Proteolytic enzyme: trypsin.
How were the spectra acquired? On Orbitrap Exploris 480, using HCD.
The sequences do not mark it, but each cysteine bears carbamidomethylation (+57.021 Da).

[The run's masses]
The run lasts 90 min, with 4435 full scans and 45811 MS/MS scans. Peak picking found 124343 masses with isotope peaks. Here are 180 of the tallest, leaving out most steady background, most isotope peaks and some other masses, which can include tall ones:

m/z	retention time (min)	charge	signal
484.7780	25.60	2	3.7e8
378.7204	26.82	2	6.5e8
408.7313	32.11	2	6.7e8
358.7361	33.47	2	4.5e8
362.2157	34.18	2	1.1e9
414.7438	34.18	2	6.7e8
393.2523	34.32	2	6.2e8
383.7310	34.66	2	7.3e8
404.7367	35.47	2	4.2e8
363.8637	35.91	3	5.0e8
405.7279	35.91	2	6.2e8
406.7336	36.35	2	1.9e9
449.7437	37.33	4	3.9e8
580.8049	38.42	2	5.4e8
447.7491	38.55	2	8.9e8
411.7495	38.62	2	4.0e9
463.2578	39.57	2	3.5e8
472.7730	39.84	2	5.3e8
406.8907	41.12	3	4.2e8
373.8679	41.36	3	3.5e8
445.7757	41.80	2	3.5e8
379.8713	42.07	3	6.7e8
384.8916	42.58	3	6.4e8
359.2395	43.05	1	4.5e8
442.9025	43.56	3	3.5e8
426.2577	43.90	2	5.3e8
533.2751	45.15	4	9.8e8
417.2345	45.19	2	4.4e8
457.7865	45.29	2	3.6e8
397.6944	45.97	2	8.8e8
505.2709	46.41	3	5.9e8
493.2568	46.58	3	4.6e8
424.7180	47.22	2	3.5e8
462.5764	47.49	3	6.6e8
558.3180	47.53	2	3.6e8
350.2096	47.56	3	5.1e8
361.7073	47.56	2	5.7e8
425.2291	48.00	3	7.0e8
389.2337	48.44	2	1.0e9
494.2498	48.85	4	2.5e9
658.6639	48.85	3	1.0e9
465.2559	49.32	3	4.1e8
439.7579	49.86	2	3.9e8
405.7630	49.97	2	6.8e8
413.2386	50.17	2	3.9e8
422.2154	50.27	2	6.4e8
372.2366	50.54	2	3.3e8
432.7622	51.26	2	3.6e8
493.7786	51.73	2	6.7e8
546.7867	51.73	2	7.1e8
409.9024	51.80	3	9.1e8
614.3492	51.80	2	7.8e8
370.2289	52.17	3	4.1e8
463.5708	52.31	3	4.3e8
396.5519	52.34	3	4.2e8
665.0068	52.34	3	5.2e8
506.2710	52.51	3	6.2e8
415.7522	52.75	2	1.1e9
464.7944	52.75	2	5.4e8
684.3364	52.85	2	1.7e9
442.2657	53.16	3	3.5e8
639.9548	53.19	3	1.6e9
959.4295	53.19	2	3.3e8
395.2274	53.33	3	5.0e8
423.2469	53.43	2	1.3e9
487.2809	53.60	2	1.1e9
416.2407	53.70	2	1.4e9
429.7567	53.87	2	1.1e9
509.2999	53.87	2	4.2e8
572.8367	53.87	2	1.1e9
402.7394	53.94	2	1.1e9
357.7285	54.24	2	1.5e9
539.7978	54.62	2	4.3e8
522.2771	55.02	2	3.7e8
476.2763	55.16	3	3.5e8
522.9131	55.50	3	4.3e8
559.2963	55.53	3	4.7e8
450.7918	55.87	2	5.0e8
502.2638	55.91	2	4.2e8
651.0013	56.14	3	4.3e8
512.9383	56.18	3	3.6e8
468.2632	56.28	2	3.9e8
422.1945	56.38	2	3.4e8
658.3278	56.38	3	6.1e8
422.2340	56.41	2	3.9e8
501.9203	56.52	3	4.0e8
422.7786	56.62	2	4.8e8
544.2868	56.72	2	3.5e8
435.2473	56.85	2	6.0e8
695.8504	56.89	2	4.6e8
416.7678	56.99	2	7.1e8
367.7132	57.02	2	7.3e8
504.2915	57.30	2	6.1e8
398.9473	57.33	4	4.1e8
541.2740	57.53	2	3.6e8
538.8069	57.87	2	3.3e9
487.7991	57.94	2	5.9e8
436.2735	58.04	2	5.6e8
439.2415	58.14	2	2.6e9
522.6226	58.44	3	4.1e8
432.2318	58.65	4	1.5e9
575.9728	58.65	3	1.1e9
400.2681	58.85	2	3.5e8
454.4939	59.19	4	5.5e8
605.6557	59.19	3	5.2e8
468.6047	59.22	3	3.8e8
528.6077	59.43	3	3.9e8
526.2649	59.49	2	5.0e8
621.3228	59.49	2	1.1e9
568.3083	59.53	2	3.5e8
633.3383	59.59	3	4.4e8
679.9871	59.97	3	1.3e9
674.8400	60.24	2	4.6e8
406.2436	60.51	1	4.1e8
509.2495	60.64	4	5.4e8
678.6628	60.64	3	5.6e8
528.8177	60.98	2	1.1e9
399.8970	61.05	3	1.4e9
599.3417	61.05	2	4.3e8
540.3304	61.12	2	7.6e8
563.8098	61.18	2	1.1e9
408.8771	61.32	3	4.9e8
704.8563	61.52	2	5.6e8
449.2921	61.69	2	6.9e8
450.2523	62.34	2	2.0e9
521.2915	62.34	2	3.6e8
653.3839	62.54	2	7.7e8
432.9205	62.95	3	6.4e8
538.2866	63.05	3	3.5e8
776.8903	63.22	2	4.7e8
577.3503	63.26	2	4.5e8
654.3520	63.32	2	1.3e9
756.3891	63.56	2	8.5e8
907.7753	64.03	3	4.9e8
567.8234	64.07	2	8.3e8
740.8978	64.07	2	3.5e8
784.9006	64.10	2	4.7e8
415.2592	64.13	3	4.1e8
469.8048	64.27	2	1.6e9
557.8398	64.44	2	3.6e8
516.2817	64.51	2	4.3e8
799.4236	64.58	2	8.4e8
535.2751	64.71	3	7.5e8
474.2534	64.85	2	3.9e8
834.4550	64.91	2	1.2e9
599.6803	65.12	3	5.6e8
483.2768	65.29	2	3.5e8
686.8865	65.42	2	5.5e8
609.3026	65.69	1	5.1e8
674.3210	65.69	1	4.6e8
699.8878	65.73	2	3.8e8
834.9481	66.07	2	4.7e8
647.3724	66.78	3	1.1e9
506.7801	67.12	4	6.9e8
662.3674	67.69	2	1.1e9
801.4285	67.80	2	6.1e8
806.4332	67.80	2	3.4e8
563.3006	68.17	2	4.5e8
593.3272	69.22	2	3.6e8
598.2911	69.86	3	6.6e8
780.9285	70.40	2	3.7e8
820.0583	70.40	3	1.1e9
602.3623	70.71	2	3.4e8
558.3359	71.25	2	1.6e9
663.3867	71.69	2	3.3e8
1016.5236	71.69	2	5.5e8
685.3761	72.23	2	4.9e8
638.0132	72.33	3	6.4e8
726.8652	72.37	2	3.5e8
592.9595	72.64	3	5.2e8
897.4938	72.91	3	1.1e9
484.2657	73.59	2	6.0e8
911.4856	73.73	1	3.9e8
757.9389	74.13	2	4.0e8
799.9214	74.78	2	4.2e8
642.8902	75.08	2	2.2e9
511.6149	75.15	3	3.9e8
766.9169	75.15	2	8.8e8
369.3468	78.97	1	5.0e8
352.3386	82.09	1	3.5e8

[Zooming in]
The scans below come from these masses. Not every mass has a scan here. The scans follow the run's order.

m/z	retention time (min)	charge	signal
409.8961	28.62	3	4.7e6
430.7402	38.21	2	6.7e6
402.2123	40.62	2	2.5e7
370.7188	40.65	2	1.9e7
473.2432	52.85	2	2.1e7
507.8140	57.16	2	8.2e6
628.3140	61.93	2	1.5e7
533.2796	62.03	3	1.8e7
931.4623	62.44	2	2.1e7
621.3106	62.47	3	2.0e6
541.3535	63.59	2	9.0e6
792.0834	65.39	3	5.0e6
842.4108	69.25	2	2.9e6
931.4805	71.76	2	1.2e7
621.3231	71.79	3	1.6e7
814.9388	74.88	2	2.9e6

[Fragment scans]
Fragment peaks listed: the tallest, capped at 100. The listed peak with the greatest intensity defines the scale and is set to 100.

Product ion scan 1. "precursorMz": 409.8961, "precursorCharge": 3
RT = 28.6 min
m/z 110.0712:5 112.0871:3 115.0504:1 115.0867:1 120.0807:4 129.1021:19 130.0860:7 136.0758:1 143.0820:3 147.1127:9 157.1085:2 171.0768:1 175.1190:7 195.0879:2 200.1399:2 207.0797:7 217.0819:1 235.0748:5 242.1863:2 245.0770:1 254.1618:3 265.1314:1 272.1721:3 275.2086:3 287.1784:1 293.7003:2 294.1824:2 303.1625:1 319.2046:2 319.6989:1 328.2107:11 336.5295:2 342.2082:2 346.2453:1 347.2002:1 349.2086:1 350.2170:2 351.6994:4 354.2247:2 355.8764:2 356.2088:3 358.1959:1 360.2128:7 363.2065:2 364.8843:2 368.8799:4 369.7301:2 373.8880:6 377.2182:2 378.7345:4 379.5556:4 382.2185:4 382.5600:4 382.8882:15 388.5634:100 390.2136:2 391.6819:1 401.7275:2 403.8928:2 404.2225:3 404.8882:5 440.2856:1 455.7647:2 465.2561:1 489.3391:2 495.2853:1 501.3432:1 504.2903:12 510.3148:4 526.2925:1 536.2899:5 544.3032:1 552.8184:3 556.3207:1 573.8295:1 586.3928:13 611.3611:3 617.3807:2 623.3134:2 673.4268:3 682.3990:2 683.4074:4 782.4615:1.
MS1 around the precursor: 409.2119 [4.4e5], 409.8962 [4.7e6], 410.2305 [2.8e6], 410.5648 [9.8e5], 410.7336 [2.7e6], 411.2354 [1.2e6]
Ions assigned:
mz,ion
175.1190,y1 +R
272.1721,y2 +P
350.2170,y6(2+)
536.2899,y9(2+) +PQM(ox)
254.1618,b2 +RP
382.2185,b3 +Q
265.1314,b4(2+) +M(ox)
157.1085,y1-H2O
510.3148,y4-NH3
611.3611,y5-NH3
682.3990,y6-NH3
782.4615,y7-CH4SO
504.2903,y9-CH4SO(2+)
465.2561,b4-CH4SO
354.2247,a3
388.5634,precursor-CH4SO(3+)
403.8928,precursor-H2O(3+)
404.2225,precursor-NH3(3+)
112.0871,imm. R-NH3
Interpretation: RPQM(ox)ATVRPR - probable

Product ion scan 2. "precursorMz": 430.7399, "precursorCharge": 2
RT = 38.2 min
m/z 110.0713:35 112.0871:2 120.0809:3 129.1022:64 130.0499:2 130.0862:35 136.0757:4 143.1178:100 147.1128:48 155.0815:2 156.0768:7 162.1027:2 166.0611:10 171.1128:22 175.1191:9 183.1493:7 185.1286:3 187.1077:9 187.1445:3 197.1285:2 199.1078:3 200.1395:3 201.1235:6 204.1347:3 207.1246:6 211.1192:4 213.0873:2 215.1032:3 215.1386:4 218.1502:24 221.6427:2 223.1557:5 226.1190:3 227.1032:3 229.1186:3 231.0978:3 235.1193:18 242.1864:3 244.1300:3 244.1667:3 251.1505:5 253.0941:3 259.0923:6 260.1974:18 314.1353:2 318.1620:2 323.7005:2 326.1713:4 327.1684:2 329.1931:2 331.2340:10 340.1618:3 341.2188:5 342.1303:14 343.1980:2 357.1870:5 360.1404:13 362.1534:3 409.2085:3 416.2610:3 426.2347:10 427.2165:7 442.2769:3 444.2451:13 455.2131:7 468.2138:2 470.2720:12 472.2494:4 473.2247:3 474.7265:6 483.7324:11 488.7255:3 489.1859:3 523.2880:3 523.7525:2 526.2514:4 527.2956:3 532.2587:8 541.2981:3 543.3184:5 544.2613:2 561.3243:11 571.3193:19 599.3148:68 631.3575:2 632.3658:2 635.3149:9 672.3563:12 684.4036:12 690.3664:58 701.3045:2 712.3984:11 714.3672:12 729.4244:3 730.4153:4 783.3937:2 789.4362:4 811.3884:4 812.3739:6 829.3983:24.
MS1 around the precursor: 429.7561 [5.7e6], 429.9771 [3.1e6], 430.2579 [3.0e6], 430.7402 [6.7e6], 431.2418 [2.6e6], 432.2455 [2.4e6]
Ions assigned:
mz,ion
147.1128,y1 +K
218.1502,y2 +A
331.2340,y3 +L
561.3243,y5 +ET
690.3664,y6 +E
789.4362,y7 +V
171.1128,b2 +AV
714.3672,b7
129.1022,y1-H2O
130.0862,y1-NH3
200.1395,y2-H2O
201.1235,y2-NH3
543.3184,y5-H2O
672.3563,y6-H2O
143.1178,a2
342.1303,internal EET-H2O
360.1404,internal EET
473.2247,internal EETL
Interpretation: AVEETLAK - probable

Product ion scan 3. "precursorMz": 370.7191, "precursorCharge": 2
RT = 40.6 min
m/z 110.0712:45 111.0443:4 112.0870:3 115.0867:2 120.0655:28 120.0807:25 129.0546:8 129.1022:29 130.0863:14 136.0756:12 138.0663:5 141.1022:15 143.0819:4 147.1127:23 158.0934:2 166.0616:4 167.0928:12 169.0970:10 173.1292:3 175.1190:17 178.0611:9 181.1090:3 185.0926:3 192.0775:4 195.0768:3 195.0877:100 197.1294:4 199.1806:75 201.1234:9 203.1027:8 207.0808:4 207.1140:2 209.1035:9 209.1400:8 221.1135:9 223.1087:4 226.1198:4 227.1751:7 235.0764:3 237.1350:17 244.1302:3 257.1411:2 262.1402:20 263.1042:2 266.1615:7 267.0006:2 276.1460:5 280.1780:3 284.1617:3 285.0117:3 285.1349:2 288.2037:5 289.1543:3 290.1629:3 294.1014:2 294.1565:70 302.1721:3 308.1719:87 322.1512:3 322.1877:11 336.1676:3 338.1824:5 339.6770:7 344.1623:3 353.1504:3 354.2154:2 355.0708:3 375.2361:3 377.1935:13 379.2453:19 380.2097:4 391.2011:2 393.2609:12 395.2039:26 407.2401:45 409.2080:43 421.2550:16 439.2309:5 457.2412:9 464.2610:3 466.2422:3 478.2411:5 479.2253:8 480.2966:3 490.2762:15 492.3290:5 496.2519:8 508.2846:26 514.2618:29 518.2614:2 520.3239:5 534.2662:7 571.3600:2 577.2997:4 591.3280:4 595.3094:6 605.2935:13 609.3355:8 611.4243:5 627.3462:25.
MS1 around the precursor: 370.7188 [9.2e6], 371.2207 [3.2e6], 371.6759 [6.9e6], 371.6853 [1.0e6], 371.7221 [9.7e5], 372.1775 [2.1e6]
Ions assigned: none
Interpretation: no peptide assigned

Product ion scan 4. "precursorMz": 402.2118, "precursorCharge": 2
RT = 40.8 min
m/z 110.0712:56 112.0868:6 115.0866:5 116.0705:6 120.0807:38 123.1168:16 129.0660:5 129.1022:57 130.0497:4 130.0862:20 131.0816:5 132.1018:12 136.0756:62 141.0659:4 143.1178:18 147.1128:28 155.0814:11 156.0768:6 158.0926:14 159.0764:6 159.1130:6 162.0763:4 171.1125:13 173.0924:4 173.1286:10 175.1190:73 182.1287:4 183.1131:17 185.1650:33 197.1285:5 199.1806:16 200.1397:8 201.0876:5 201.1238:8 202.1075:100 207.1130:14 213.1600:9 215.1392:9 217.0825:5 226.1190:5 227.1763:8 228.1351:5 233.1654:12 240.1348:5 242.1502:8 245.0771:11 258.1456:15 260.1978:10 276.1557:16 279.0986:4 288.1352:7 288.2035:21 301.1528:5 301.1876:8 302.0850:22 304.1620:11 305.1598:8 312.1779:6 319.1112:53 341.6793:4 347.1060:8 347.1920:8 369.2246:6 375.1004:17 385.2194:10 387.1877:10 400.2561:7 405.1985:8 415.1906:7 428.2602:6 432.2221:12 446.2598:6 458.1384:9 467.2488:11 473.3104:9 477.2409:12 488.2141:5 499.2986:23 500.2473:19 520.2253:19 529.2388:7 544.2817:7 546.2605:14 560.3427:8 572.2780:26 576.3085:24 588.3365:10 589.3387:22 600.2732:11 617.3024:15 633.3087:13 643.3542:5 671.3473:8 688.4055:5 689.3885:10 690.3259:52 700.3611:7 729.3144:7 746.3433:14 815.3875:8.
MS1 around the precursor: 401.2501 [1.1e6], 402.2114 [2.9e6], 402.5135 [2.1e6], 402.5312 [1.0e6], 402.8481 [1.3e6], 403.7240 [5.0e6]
Ions assigned:
mz,ion
147.1128,y1 +K
276.1557,y2 +E
405.1985,y3 +E
520.2253,y4 +D
633.3087,y5 +I
690.3259,y6 +G
171.1125,b2 +LG
129.1022,y1-H2O
130.0862,y1-NH3
258.1456,y2-H2O
387.1877,y3-H2O
143.1178,a2
Interpretation: LGIDEEK - probable

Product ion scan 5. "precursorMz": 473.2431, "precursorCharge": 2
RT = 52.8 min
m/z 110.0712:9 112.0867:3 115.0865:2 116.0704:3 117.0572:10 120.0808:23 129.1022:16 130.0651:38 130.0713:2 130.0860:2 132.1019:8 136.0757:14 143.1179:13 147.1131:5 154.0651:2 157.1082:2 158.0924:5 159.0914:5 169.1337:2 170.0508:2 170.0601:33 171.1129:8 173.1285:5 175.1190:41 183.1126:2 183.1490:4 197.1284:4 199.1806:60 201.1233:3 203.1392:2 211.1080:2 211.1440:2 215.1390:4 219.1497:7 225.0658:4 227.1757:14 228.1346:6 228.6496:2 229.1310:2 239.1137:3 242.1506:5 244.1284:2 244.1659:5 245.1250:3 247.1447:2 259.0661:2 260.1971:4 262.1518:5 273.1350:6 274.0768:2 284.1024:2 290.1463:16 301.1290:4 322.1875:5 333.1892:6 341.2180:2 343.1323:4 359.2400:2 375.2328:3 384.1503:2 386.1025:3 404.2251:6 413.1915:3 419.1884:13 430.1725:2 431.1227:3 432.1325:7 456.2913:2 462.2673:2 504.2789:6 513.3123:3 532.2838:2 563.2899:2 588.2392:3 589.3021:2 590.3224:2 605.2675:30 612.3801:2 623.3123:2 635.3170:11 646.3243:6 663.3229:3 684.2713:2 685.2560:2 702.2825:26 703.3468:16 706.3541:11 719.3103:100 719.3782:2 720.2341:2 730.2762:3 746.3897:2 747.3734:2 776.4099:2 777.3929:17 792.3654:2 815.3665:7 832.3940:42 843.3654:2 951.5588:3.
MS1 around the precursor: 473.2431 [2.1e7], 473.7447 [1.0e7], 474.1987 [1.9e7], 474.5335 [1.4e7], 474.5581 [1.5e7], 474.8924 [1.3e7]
Ions assigned:
mz,ion
175.1190,y1 +R
290.1463,y2 +D
419.1884,y3 +E
605.2675,y4 +W
719.3103,y5 +N
832.3940,y6 +L
227.1757,b2 +IL
341.2180,b3 +N
157.1082,y1-H2O
158.0924,y1-NH3
588.2392,y4-NH3
702.2825,y5-NH3
815.3665,y6-NH3
199.1806,a2
228.1346,internal LN
273.1350,internal NW-CO
301.1290,internal NW
430.1725,internal NWE
112.0867,imm. R-NH3
159.0914,imm. W
Interpretation: ILNWEDR - secure
Probably co-isolated: YDGKPIEVGPLAR [z=3] - y3 359.2400, y4 456.2913, y5 513.3123, y6 612.3801, y9 951.5588

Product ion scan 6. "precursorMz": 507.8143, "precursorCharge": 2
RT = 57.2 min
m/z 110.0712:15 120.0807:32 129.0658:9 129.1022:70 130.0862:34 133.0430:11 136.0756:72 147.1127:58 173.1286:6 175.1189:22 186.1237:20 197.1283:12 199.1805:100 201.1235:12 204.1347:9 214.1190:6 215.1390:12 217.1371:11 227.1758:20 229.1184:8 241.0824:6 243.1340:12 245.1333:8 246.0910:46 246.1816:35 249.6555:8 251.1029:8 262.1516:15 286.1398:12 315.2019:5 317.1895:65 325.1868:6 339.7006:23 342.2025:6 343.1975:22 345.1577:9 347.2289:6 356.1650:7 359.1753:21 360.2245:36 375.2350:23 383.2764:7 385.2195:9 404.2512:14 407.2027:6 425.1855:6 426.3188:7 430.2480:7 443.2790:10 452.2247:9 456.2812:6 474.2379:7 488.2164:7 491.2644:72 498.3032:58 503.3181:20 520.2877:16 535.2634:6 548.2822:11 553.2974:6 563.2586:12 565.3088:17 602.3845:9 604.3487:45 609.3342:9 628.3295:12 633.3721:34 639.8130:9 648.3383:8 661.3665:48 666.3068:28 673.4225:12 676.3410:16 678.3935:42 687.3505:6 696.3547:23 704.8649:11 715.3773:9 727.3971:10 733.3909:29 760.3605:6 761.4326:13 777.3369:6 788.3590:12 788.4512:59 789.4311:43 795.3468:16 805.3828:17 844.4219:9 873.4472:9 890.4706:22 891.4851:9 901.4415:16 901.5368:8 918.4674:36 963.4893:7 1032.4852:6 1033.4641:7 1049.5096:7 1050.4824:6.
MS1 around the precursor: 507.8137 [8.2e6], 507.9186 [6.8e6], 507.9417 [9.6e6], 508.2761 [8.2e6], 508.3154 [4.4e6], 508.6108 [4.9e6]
Ions assigned:
mz,ion
147.1127,y1 +K
347.2289,y3 +SL
404.2512,y4 +G
503.3181,y5 +V
602.3845,y6 +V
673.4225,y7 +A
788.4512,y8 +D
901.5368,y9 +I
227.1758,b2 +II
342.2025,b3 +D
129.1022,y1-H2O
130.0862,y1-NH3
199.1805,a2
Interpretation: IIDAVVGSLK - secure
Probably co-isolated: LLRDYQELMNVK [z=3] - y2 246.1816, y3 360.2245, b3 383.2764, y4 491.2644, b4 498.3032, y5 604.3487, b5 661.3665, y6 733.3909, b7 918.4674

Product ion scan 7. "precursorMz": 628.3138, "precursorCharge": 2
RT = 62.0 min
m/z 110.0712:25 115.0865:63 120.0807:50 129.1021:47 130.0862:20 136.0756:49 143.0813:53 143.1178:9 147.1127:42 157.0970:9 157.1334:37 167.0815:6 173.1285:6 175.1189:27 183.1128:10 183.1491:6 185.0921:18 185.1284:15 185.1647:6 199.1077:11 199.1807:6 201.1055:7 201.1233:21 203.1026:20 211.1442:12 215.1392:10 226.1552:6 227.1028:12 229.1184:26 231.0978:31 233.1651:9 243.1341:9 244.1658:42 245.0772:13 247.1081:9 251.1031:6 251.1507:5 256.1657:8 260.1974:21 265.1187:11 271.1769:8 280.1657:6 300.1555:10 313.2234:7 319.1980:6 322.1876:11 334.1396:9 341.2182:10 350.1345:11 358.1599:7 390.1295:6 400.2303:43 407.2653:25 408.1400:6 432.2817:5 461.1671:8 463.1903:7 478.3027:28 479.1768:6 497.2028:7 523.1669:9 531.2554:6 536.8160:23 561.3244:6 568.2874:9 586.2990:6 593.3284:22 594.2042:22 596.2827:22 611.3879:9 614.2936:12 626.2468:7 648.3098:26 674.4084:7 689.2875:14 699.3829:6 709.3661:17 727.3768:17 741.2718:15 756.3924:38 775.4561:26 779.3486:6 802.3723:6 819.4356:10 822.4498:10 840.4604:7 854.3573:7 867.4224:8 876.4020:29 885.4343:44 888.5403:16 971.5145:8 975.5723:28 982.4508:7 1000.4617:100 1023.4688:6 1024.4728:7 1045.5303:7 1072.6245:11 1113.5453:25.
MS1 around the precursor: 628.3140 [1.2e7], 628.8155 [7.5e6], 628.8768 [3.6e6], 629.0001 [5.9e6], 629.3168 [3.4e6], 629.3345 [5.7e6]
Ions assigned:
mz,ion
147.1127,y1 +K
260.1974,y2 +I
407.2653,y3 +F
478.3027,y4 +A
593.3284,y5 +D
756.3924,y6 +Y
885.4343,y7 +E
1000.4617,y8 +D
1113.5453,y9 +L
143.0813,b2 +AA
256.1657,b3 +L
129.1021,y1-H2O
130.0862,y1-NH3
867.4224,y7-H2O
982.4508,y8-H2O
115.0865,a2
300.1555,internal ALD
334.1396,internal DAF
350.1345,internal YDA
358.1599,internal LDE
390.1295,internal DEY-H2O
408.1400,internal DEY
479.1768,internal EYDA
497.2028,internal YDAF
523.1669,internal DEYD
120.0807,imm. F
136.0756,imm. Y
Interpretation: AALDEYDAFIK - secure
Probably co-isolated: IAPSITLEITAK [z=2] - b2 185.1284, y3 319.1980, y4 432.2817, y5 561.3244, y6 674.4084, y7 775.4561, y8 888.5403, y9 975.5723, y10 1072.6245

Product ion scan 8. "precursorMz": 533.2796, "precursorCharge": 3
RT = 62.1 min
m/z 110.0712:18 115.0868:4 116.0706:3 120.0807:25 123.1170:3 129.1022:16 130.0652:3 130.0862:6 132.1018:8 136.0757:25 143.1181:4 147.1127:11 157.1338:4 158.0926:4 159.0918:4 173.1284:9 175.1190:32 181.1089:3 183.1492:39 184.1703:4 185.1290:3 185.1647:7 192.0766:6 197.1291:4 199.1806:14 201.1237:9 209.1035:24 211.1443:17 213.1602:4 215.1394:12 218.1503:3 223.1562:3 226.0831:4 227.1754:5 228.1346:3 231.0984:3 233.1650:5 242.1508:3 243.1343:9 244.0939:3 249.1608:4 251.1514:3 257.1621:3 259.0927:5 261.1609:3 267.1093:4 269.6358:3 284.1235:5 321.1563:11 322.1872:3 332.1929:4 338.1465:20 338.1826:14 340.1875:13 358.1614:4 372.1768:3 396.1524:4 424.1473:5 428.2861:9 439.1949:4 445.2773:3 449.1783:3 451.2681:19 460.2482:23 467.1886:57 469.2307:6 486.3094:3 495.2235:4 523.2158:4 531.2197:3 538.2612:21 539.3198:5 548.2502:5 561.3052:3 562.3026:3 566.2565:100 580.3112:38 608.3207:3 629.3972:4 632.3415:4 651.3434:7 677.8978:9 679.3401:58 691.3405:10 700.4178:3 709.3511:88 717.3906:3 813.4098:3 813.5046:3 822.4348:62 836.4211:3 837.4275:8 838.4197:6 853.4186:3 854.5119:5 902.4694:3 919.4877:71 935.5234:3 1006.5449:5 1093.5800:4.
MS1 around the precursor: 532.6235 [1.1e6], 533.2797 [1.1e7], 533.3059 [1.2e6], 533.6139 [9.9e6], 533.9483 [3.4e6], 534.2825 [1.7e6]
Ions assigned:
mz,ion
175.1190,y1 +R
338.1826,y2 +Y
451.2681,y3 +L
580.3112,y4 +E
709.3511,y5 +E
822.4348,y6 +L
919.4877,y7 +P
460.2482,y7(2+)
209.1035,b2 +AH
338.1465,b3 +E
467.1886,b4 +E
566.2565,b5 +V
679.3401,b6 +I
158.0926,y1-NH3
321.1563,y2-NH3
562.3026,y4-H2O
691.3405,y5-H2O
902.4694,y7-NH3
449.1783,b4-H2O
548.2502,b5-H2O
181.1089,a2
439.1949,a4
538.2612,a5
651.3434,a6
183.1492,internal IP-CO
185.1647,internal VI-CO
211.1443,internal IP
213.1602,internal VI
215.1394,internal LE-CO
231.0984,internal EE-CO
243.1343,internal LE
259.0927,internal EE
267.1093,internal HE
340.1875,internal PLE
358.1614,internal EEV
372.1768,internal LEE
396.1524,internal HEE
469.2307,internal PLEE
495.2235,internal HEEV
110.0712,imm. H
136.0757,imm. Y
Interpretation: AHEEVIPLEELYR - secure

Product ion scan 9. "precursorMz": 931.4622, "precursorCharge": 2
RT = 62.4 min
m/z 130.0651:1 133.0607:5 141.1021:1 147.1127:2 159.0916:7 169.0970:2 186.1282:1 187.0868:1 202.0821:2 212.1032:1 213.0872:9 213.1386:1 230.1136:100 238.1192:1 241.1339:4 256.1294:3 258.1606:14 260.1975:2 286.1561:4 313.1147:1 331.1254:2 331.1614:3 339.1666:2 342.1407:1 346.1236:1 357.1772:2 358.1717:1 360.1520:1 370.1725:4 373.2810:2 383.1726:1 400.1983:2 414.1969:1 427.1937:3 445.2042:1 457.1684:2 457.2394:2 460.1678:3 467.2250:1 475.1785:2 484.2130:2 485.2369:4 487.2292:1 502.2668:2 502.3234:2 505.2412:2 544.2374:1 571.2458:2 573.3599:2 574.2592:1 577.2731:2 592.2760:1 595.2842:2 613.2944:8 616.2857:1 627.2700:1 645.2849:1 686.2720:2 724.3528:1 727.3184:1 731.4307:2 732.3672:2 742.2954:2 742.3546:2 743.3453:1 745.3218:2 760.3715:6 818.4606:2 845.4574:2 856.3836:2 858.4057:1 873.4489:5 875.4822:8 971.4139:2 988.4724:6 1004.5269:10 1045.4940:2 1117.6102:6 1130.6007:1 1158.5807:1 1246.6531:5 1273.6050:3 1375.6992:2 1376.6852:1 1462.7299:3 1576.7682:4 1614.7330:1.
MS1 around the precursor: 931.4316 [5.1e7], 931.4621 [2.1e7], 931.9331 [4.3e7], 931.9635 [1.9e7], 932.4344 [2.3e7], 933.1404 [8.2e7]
Ions assigned:
mz,ion
147.1127,y1 +K
260.1975,y2 +L
373.2810,y3 +L
502.3234,y4 +E
573.3599,y5 +A
731.4307,y7 +SA
818.4606,y8 +S
875.4822,y9 +G
1004.5269,y10 +E
1117.6102,y11 +I
1246.6531,y12 +E
1375.6992,y13 +E
1462.7299,y14 +S
1576.7682,y15 +N
286.1561,b2 +WV
400.1983,b3 +N
487.2292,b4 +S
745.3218,b6 +EE
858.4057,b7 +I
383.1726,b3-NH3
258.1606,a2
212.1032,internal SAA-H2O
230.1136,internal SAA
313.1147,internal NSE-H2O
331.1254,internal NSE
346.1236,internal SEE
460.1678,internal NSEE
159.0916,imm. W
Interpretation: WVNSEEIEGSSAAELLK - secure

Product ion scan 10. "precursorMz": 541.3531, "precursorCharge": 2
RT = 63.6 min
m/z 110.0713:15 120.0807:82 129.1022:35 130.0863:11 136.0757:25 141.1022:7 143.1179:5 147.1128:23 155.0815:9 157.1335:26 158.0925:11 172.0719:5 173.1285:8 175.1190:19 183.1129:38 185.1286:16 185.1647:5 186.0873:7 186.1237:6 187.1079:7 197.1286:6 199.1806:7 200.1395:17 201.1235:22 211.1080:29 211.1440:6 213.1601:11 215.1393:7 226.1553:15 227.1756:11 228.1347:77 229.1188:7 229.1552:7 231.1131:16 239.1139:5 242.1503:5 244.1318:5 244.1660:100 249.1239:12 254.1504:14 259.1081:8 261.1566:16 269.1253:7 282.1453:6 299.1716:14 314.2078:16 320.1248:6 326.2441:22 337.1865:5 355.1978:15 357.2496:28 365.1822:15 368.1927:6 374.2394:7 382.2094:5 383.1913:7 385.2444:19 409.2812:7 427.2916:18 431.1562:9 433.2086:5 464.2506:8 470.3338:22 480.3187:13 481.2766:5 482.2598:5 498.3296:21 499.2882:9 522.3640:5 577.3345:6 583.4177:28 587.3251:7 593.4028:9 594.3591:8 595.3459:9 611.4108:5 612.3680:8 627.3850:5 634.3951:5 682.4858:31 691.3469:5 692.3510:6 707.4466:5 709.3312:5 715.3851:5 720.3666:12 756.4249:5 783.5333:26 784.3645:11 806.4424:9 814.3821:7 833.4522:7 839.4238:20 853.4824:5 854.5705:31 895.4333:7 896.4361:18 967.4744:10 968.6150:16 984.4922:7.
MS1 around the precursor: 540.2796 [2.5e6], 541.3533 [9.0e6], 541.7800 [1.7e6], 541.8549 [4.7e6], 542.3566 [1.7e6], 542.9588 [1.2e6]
Ions assigned:
mz,ion
147.1128,y1 +K
244.1660,y2 +P
357.2496,y3 +L
470.3338,y4 +L
583.4177,y5 +I
682.4858,y6 +V
783.5333,y7 +T
854.5705,y8 +A
968.6150,y9 +N
228.1347,b2 +LN
299.1716,b3 +A
499.2882,b5 +TV
612.3680,b6 +I
129.1022,y1-H2O
130.0863,y1-NH3
226.1553,y2-H2O
211.1080,b2-NH3
282.1453,b3-NH3
382.2094,b4-H2O
383.1913,b4-NH3
481.2766,b5-H2O
482.2598,b5-NH3
594.3591,b6-H2O
595.3459,b6-NH3
707.4466,b7-H2O
200.1395,a2
314.2078,internal TVI
326.2441,internal VIL
385.2444,internal ATVI
427.2916,internal TVIL
Interpretation: LNATVILLPK - secure

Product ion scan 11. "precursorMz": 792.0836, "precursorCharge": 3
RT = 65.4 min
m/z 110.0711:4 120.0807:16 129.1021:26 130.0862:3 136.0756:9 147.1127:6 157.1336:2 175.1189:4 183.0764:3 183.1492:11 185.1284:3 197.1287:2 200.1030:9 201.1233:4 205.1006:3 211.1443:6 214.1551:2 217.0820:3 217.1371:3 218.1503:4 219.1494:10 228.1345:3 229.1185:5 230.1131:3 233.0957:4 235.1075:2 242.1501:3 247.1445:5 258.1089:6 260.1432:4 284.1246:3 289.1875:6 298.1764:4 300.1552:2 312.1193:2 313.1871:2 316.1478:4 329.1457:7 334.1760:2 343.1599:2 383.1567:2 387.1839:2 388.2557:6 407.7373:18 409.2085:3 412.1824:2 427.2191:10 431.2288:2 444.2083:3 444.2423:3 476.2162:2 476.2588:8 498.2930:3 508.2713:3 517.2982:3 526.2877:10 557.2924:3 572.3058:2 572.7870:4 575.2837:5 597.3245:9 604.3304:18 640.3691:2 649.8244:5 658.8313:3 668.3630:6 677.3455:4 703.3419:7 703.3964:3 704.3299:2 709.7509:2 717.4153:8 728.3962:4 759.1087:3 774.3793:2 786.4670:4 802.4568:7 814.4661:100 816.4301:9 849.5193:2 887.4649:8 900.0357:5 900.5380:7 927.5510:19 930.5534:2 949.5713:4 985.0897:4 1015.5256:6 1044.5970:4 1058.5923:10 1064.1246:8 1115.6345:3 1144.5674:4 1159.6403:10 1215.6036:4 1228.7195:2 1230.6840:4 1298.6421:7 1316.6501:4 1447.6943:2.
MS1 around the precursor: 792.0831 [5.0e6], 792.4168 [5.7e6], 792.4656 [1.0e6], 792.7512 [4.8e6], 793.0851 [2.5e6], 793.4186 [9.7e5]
Ions assigned:
mz,ion
147.1127,y1 +K
218.1503,y2 +A
289.1875,y3 +A
388.2557,y4 +V
517.2982,y5 +E
604.3304,y6 +S
717.4153,y7 +I
814.4661,y8 +P
407.7373,y8(2+)
927.5510,y9 +L
1058.5923,y10 +M
1159.6403,y11 +T
1230.6840,y12 +A
260.1432,b2 +MK
476.2162,b4 +TD
575.2837,b5 +V
703.3419,b6 +Q
816.4301,b7 +I
887.4649,b8 +A
1015.5256,b9 +Q
508.2713,b9(2+)
1144.5674,b10 +E
572.7870,b10(2+)
1215.6036,b11 +A
1316.6501,b12 +T
658.8313,b12(2+)
1447.6943,b13 +M
129.1021,y1-H2O
130.0862,y1-NH3
201.1233,y2-NH3
1298.6421,b12-H2O
649.8244,b12-H2O(2+)
157.1336,internal IA-CO
183.1492,internal LP-CO
185.1284,internal IA
200.1030,internal AQ
205.1006,internal TM-CO
211.1443,internal LP
214.1551,internal QI-CO
217.0820,internal TD
228.1345,internal VQ
229.1185,internal EV
230.1131,internal QE-CO
233.0957,internal TM
242.1501,internal QI
258.1089,internal QE
298.1764,internal PIS
300.1552,internal EVA
313.1871,internal QIA
316.1478,internal TDV
329.1457,internal AQE
343.1599,internal DVQ
427.2191,internal PISE
444.2083,internal TDVQ
444.2423,internal KTDV
526.2877,internal PISEV
597.3245,internal PISEVA
Interpretation: MKTDVQIAQEATMLPISEVAAK - secure

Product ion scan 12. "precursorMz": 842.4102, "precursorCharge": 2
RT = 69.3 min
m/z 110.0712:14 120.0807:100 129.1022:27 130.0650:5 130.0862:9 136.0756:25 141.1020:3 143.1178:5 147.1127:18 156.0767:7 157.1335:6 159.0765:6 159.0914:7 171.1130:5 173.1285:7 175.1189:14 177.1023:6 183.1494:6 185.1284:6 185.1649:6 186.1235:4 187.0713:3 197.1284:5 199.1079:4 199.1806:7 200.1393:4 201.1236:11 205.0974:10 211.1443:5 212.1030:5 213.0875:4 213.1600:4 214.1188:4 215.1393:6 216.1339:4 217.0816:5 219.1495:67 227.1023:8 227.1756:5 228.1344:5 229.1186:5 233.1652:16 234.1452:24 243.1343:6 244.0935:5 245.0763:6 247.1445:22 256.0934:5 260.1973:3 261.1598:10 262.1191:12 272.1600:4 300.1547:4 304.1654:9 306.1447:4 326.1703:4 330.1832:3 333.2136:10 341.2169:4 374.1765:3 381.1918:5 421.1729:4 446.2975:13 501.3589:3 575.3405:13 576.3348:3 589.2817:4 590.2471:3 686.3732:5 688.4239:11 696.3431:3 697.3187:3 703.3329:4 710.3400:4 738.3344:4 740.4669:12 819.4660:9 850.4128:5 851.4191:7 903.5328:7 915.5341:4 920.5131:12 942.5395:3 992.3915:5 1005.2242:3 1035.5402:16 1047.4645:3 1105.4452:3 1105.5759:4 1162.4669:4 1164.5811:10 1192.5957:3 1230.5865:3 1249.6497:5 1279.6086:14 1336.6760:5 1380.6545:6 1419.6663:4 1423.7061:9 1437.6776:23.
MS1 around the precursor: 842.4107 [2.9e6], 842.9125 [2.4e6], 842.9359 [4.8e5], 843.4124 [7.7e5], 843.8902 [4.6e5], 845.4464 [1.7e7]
Ions assigned:
mz,ion
147.1127,y1 +K
234.1452,y2 +S
333.2136,y3 +V
446.2975,y4 +L
575.3405,y5 +E
688.4239,y6 +L
819.4660,y7 +M
920.5131,y8 +T
1035.5402,y9 +D
1164.5811,y10 +E
1279.6086,y11 +D
1380.6545,y12 +T
1437.6776,y13 +G
247.1445,b2 +VF
304.1654,b3 +G
129.1022,y1-H2O
130.0862,y1-NH3
216.1339,y2-H2O
1419.6663,y13-H2O
710.3400,y13-H2O(2+)
219.1495,a2
159.0765,internal GT
177.1023,internal FG-CO
185.1649,internal LV-CO
205.0974,internal FG
213.1600,internal LV
215.1393,internal LE-CO
217.0816,internal TD
243.1343,internal LE
245.0763,internal DE
306.1447,internal FGT
374.1765,internal MLE
421.1729,internal FGTD
120.0807,imm. F
Interpretation: VFGTDEDTMLELVSK - secure
Probably co-isolated: FLSSGSSDYPIELLR [z=2] - y1 175.1189, b2 261.1598, y6 740.4669, y7 903.5328, y11 1249.6497, y12 1336.6760, y13 1423.7061

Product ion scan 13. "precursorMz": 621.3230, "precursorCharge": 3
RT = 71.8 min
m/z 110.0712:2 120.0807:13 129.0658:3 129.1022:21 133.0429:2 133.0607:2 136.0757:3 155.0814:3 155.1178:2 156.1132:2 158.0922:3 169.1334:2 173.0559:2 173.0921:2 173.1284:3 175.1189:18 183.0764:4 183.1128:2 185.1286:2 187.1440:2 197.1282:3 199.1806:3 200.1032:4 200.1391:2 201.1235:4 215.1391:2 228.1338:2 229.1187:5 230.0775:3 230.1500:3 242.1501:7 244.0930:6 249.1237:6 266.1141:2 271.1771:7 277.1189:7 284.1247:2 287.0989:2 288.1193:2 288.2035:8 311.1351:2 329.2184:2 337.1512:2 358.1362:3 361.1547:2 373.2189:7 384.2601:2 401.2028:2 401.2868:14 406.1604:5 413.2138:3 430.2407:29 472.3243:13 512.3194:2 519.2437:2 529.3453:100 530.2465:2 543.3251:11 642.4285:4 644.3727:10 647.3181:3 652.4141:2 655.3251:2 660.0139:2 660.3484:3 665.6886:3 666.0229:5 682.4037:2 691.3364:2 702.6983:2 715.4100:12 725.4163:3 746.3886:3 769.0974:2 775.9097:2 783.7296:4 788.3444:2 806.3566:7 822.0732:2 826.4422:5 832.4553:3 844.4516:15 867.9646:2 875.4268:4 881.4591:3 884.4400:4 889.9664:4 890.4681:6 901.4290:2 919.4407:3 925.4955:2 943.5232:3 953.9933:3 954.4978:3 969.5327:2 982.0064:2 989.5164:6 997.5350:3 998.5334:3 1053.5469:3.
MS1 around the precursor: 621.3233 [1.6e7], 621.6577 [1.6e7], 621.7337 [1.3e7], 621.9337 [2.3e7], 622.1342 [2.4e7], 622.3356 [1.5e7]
Ions assigned:
mz,ion
175.1189,y1 +R
373.2189,y3 +PT
430.2407,y4 +G
543.3251,y5 +L
644.3727,y6 +T
715.4100,y7 +A
844.4516,y8 +E
943.5232,y9 +V
277.1189,b2 +FE
406.1604,b3 +E
519.2437,b4 +L
691.3364,b6 +TA
806.3566,b7 +D
919.4407,b8 +L
158.0922,y1-NH3
413.2138,y4-NH3
826.4422,y8-H2O
788.3444,b7-H2O
901.4290,b8-H2O
249.1237,a2
288.1193,internal TAD
401.2028,internal LTAD
120.0807,imm. F
Interpretation: FEELTADLVEATLGPTR - secure

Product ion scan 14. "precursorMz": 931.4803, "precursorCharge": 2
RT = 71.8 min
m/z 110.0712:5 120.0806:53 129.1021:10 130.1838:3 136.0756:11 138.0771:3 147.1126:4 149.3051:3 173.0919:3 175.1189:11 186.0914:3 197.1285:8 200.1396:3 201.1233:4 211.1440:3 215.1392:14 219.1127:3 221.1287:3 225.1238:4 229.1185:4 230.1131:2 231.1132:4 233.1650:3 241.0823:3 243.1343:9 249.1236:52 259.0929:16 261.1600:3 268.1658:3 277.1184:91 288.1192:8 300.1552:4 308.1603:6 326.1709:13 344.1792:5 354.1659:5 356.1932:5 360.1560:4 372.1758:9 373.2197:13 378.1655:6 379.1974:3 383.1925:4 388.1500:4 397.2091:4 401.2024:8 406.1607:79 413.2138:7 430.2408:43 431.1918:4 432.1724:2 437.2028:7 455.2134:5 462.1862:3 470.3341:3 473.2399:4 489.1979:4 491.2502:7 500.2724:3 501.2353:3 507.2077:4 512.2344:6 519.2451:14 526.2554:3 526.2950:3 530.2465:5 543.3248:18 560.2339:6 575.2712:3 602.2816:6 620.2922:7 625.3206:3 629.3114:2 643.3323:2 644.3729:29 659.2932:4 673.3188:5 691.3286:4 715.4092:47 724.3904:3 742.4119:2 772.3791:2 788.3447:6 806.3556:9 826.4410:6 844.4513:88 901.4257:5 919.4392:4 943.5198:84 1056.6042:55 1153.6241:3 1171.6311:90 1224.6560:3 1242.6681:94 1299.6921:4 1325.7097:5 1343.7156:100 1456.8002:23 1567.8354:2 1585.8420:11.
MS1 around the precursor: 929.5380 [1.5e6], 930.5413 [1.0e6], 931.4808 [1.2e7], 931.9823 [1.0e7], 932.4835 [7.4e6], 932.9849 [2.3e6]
Same neutral mass as scan 13, in a different charge state and at about the same time. Recurring here: scan 13's y1, y3, y4, y5, y6, y7, y8 and y9.
Ions assigned:
mz,ion
175.1189,y1 +R
373.2197,y3 +PT
430.2408,y4 +G
543.3248,y5 +L
644.3729,y6 +T
715.4092,y7 +A
844.4513,y8 +E
943.5198,y9 +V
1056.6042,y10 +L
1171.6311,y11 +D
1242.6681,y12 +A
1343.7156,y13 +T
1456.8002,y14 +L
1585.8420,y15 +E
277.1184,b2 +FE
406.1607,b3 +E
519.2451,b4 +L
620.2922,b5 +T
691.3286,b6 +A
806.3556,b7 +D
919.4392,b8 +L
356.1932,y3-NH3
413.2138,y4-NH3
526.2950,y5-NH3
826.4410,y8-H2O
1153.6241,y11-H2O
1224.6560,y12-H2O
1325.7097,y13-H2O
1567.8354,y15-H2O
388.1500,b3-H2O
501.2353,b4-H2O
602.2816,b5-H2O
673.3188,b6-H2O
788.3447,b7-H2O
901.4257,b8-H2O
249.1236,a2
378.1655,a3
491.2502,a4
173.0919,internal TA
197.1285,internal LT-H2O
201.1233,internal DL-CO
215.1392,internal LT
225.1238,internal EL-H2O
229.1185,internal DL
241.0823,internal EE-H2O
243.1343,internal EL
259.0929,internal EE
268.1658,internal LGP
288.1192,internal TAD
300.1552,internal ADL
326.1709,internal ELT-H2O
344.1792,internal ELT
354.1659,internal EEL-H2O
372.1758,internal EEL
401.2024,internal LTAD
120.0806,imm. F
Interpretation: FEELTADLVEATLGPTR - secure

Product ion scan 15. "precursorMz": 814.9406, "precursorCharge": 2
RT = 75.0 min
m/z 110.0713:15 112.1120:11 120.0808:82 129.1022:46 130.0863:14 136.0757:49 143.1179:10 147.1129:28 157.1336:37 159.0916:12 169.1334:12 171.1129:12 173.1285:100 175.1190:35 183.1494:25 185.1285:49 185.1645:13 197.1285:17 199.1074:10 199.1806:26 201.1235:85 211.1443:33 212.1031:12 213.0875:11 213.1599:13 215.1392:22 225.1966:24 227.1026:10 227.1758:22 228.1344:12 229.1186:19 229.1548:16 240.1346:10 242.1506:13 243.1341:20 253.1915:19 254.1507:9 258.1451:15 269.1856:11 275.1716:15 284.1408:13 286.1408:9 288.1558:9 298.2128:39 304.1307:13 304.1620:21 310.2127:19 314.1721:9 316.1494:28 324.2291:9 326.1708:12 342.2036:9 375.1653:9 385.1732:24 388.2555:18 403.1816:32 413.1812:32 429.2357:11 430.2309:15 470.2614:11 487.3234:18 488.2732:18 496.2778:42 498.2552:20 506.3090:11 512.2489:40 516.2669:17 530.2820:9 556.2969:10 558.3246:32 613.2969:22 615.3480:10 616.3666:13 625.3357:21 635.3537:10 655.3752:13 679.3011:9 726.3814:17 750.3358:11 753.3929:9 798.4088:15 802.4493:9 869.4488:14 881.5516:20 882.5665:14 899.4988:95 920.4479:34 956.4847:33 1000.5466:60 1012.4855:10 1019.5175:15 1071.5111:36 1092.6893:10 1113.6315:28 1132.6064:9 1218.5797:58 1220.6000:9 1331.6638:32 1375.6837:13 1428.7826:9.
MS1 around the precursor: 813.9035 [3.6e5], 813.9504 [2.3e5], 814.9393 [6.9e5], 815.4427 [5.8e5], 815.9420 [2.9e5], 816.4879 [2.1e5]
Ions assigned:
mz,ion
175.1190,y1 +R
506.3090,y4 +AFI
635.3537,y5 +E
798.4088,y6 +Y
869.4488,y7 +A
956.4847,y8 +S
1071.5111,y9 +D
1218.5797,y10 +F
1331.6638,y11 +L
185.1285,b2 +AI
298.2128,b3 +I
655.3752,b6-H2O
157.1336,a2
120.0808,imm. F
136.0757,imm. Y
Interpretation: AIILFDSAYEAFIR - secure

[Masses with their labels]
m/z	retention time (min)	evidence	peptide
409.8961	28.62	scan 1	RPQM(ox)ATVRPR
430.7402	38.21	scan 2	AVEETLAK
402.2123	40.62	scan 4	LGIDEEK
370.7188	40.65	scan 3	unknown
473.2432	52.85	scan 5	ILNWEDR
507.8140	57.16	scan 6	IIDAVVGSLK
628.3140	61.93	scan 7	AALDEYDAFIK
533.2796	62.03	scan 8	AHEEVIPLEELYR
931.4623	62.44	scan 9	WVNSEEIEGSSAAELLK
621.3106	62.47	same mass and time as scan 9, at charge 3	WVNSEEIEGSSAAELLK
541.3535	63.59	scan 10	LNATVILLPK
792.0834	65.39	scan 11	MKTDVQIAQEATMLPISEVAAK
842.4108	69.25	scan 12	VFGTDEDTMLELVSK
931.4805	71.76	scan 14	FEELTADLVEATLGPTR
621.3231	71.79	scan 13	FEELTADLVEATLGPTR
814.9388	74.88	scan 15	AIILFDSAYEAFIR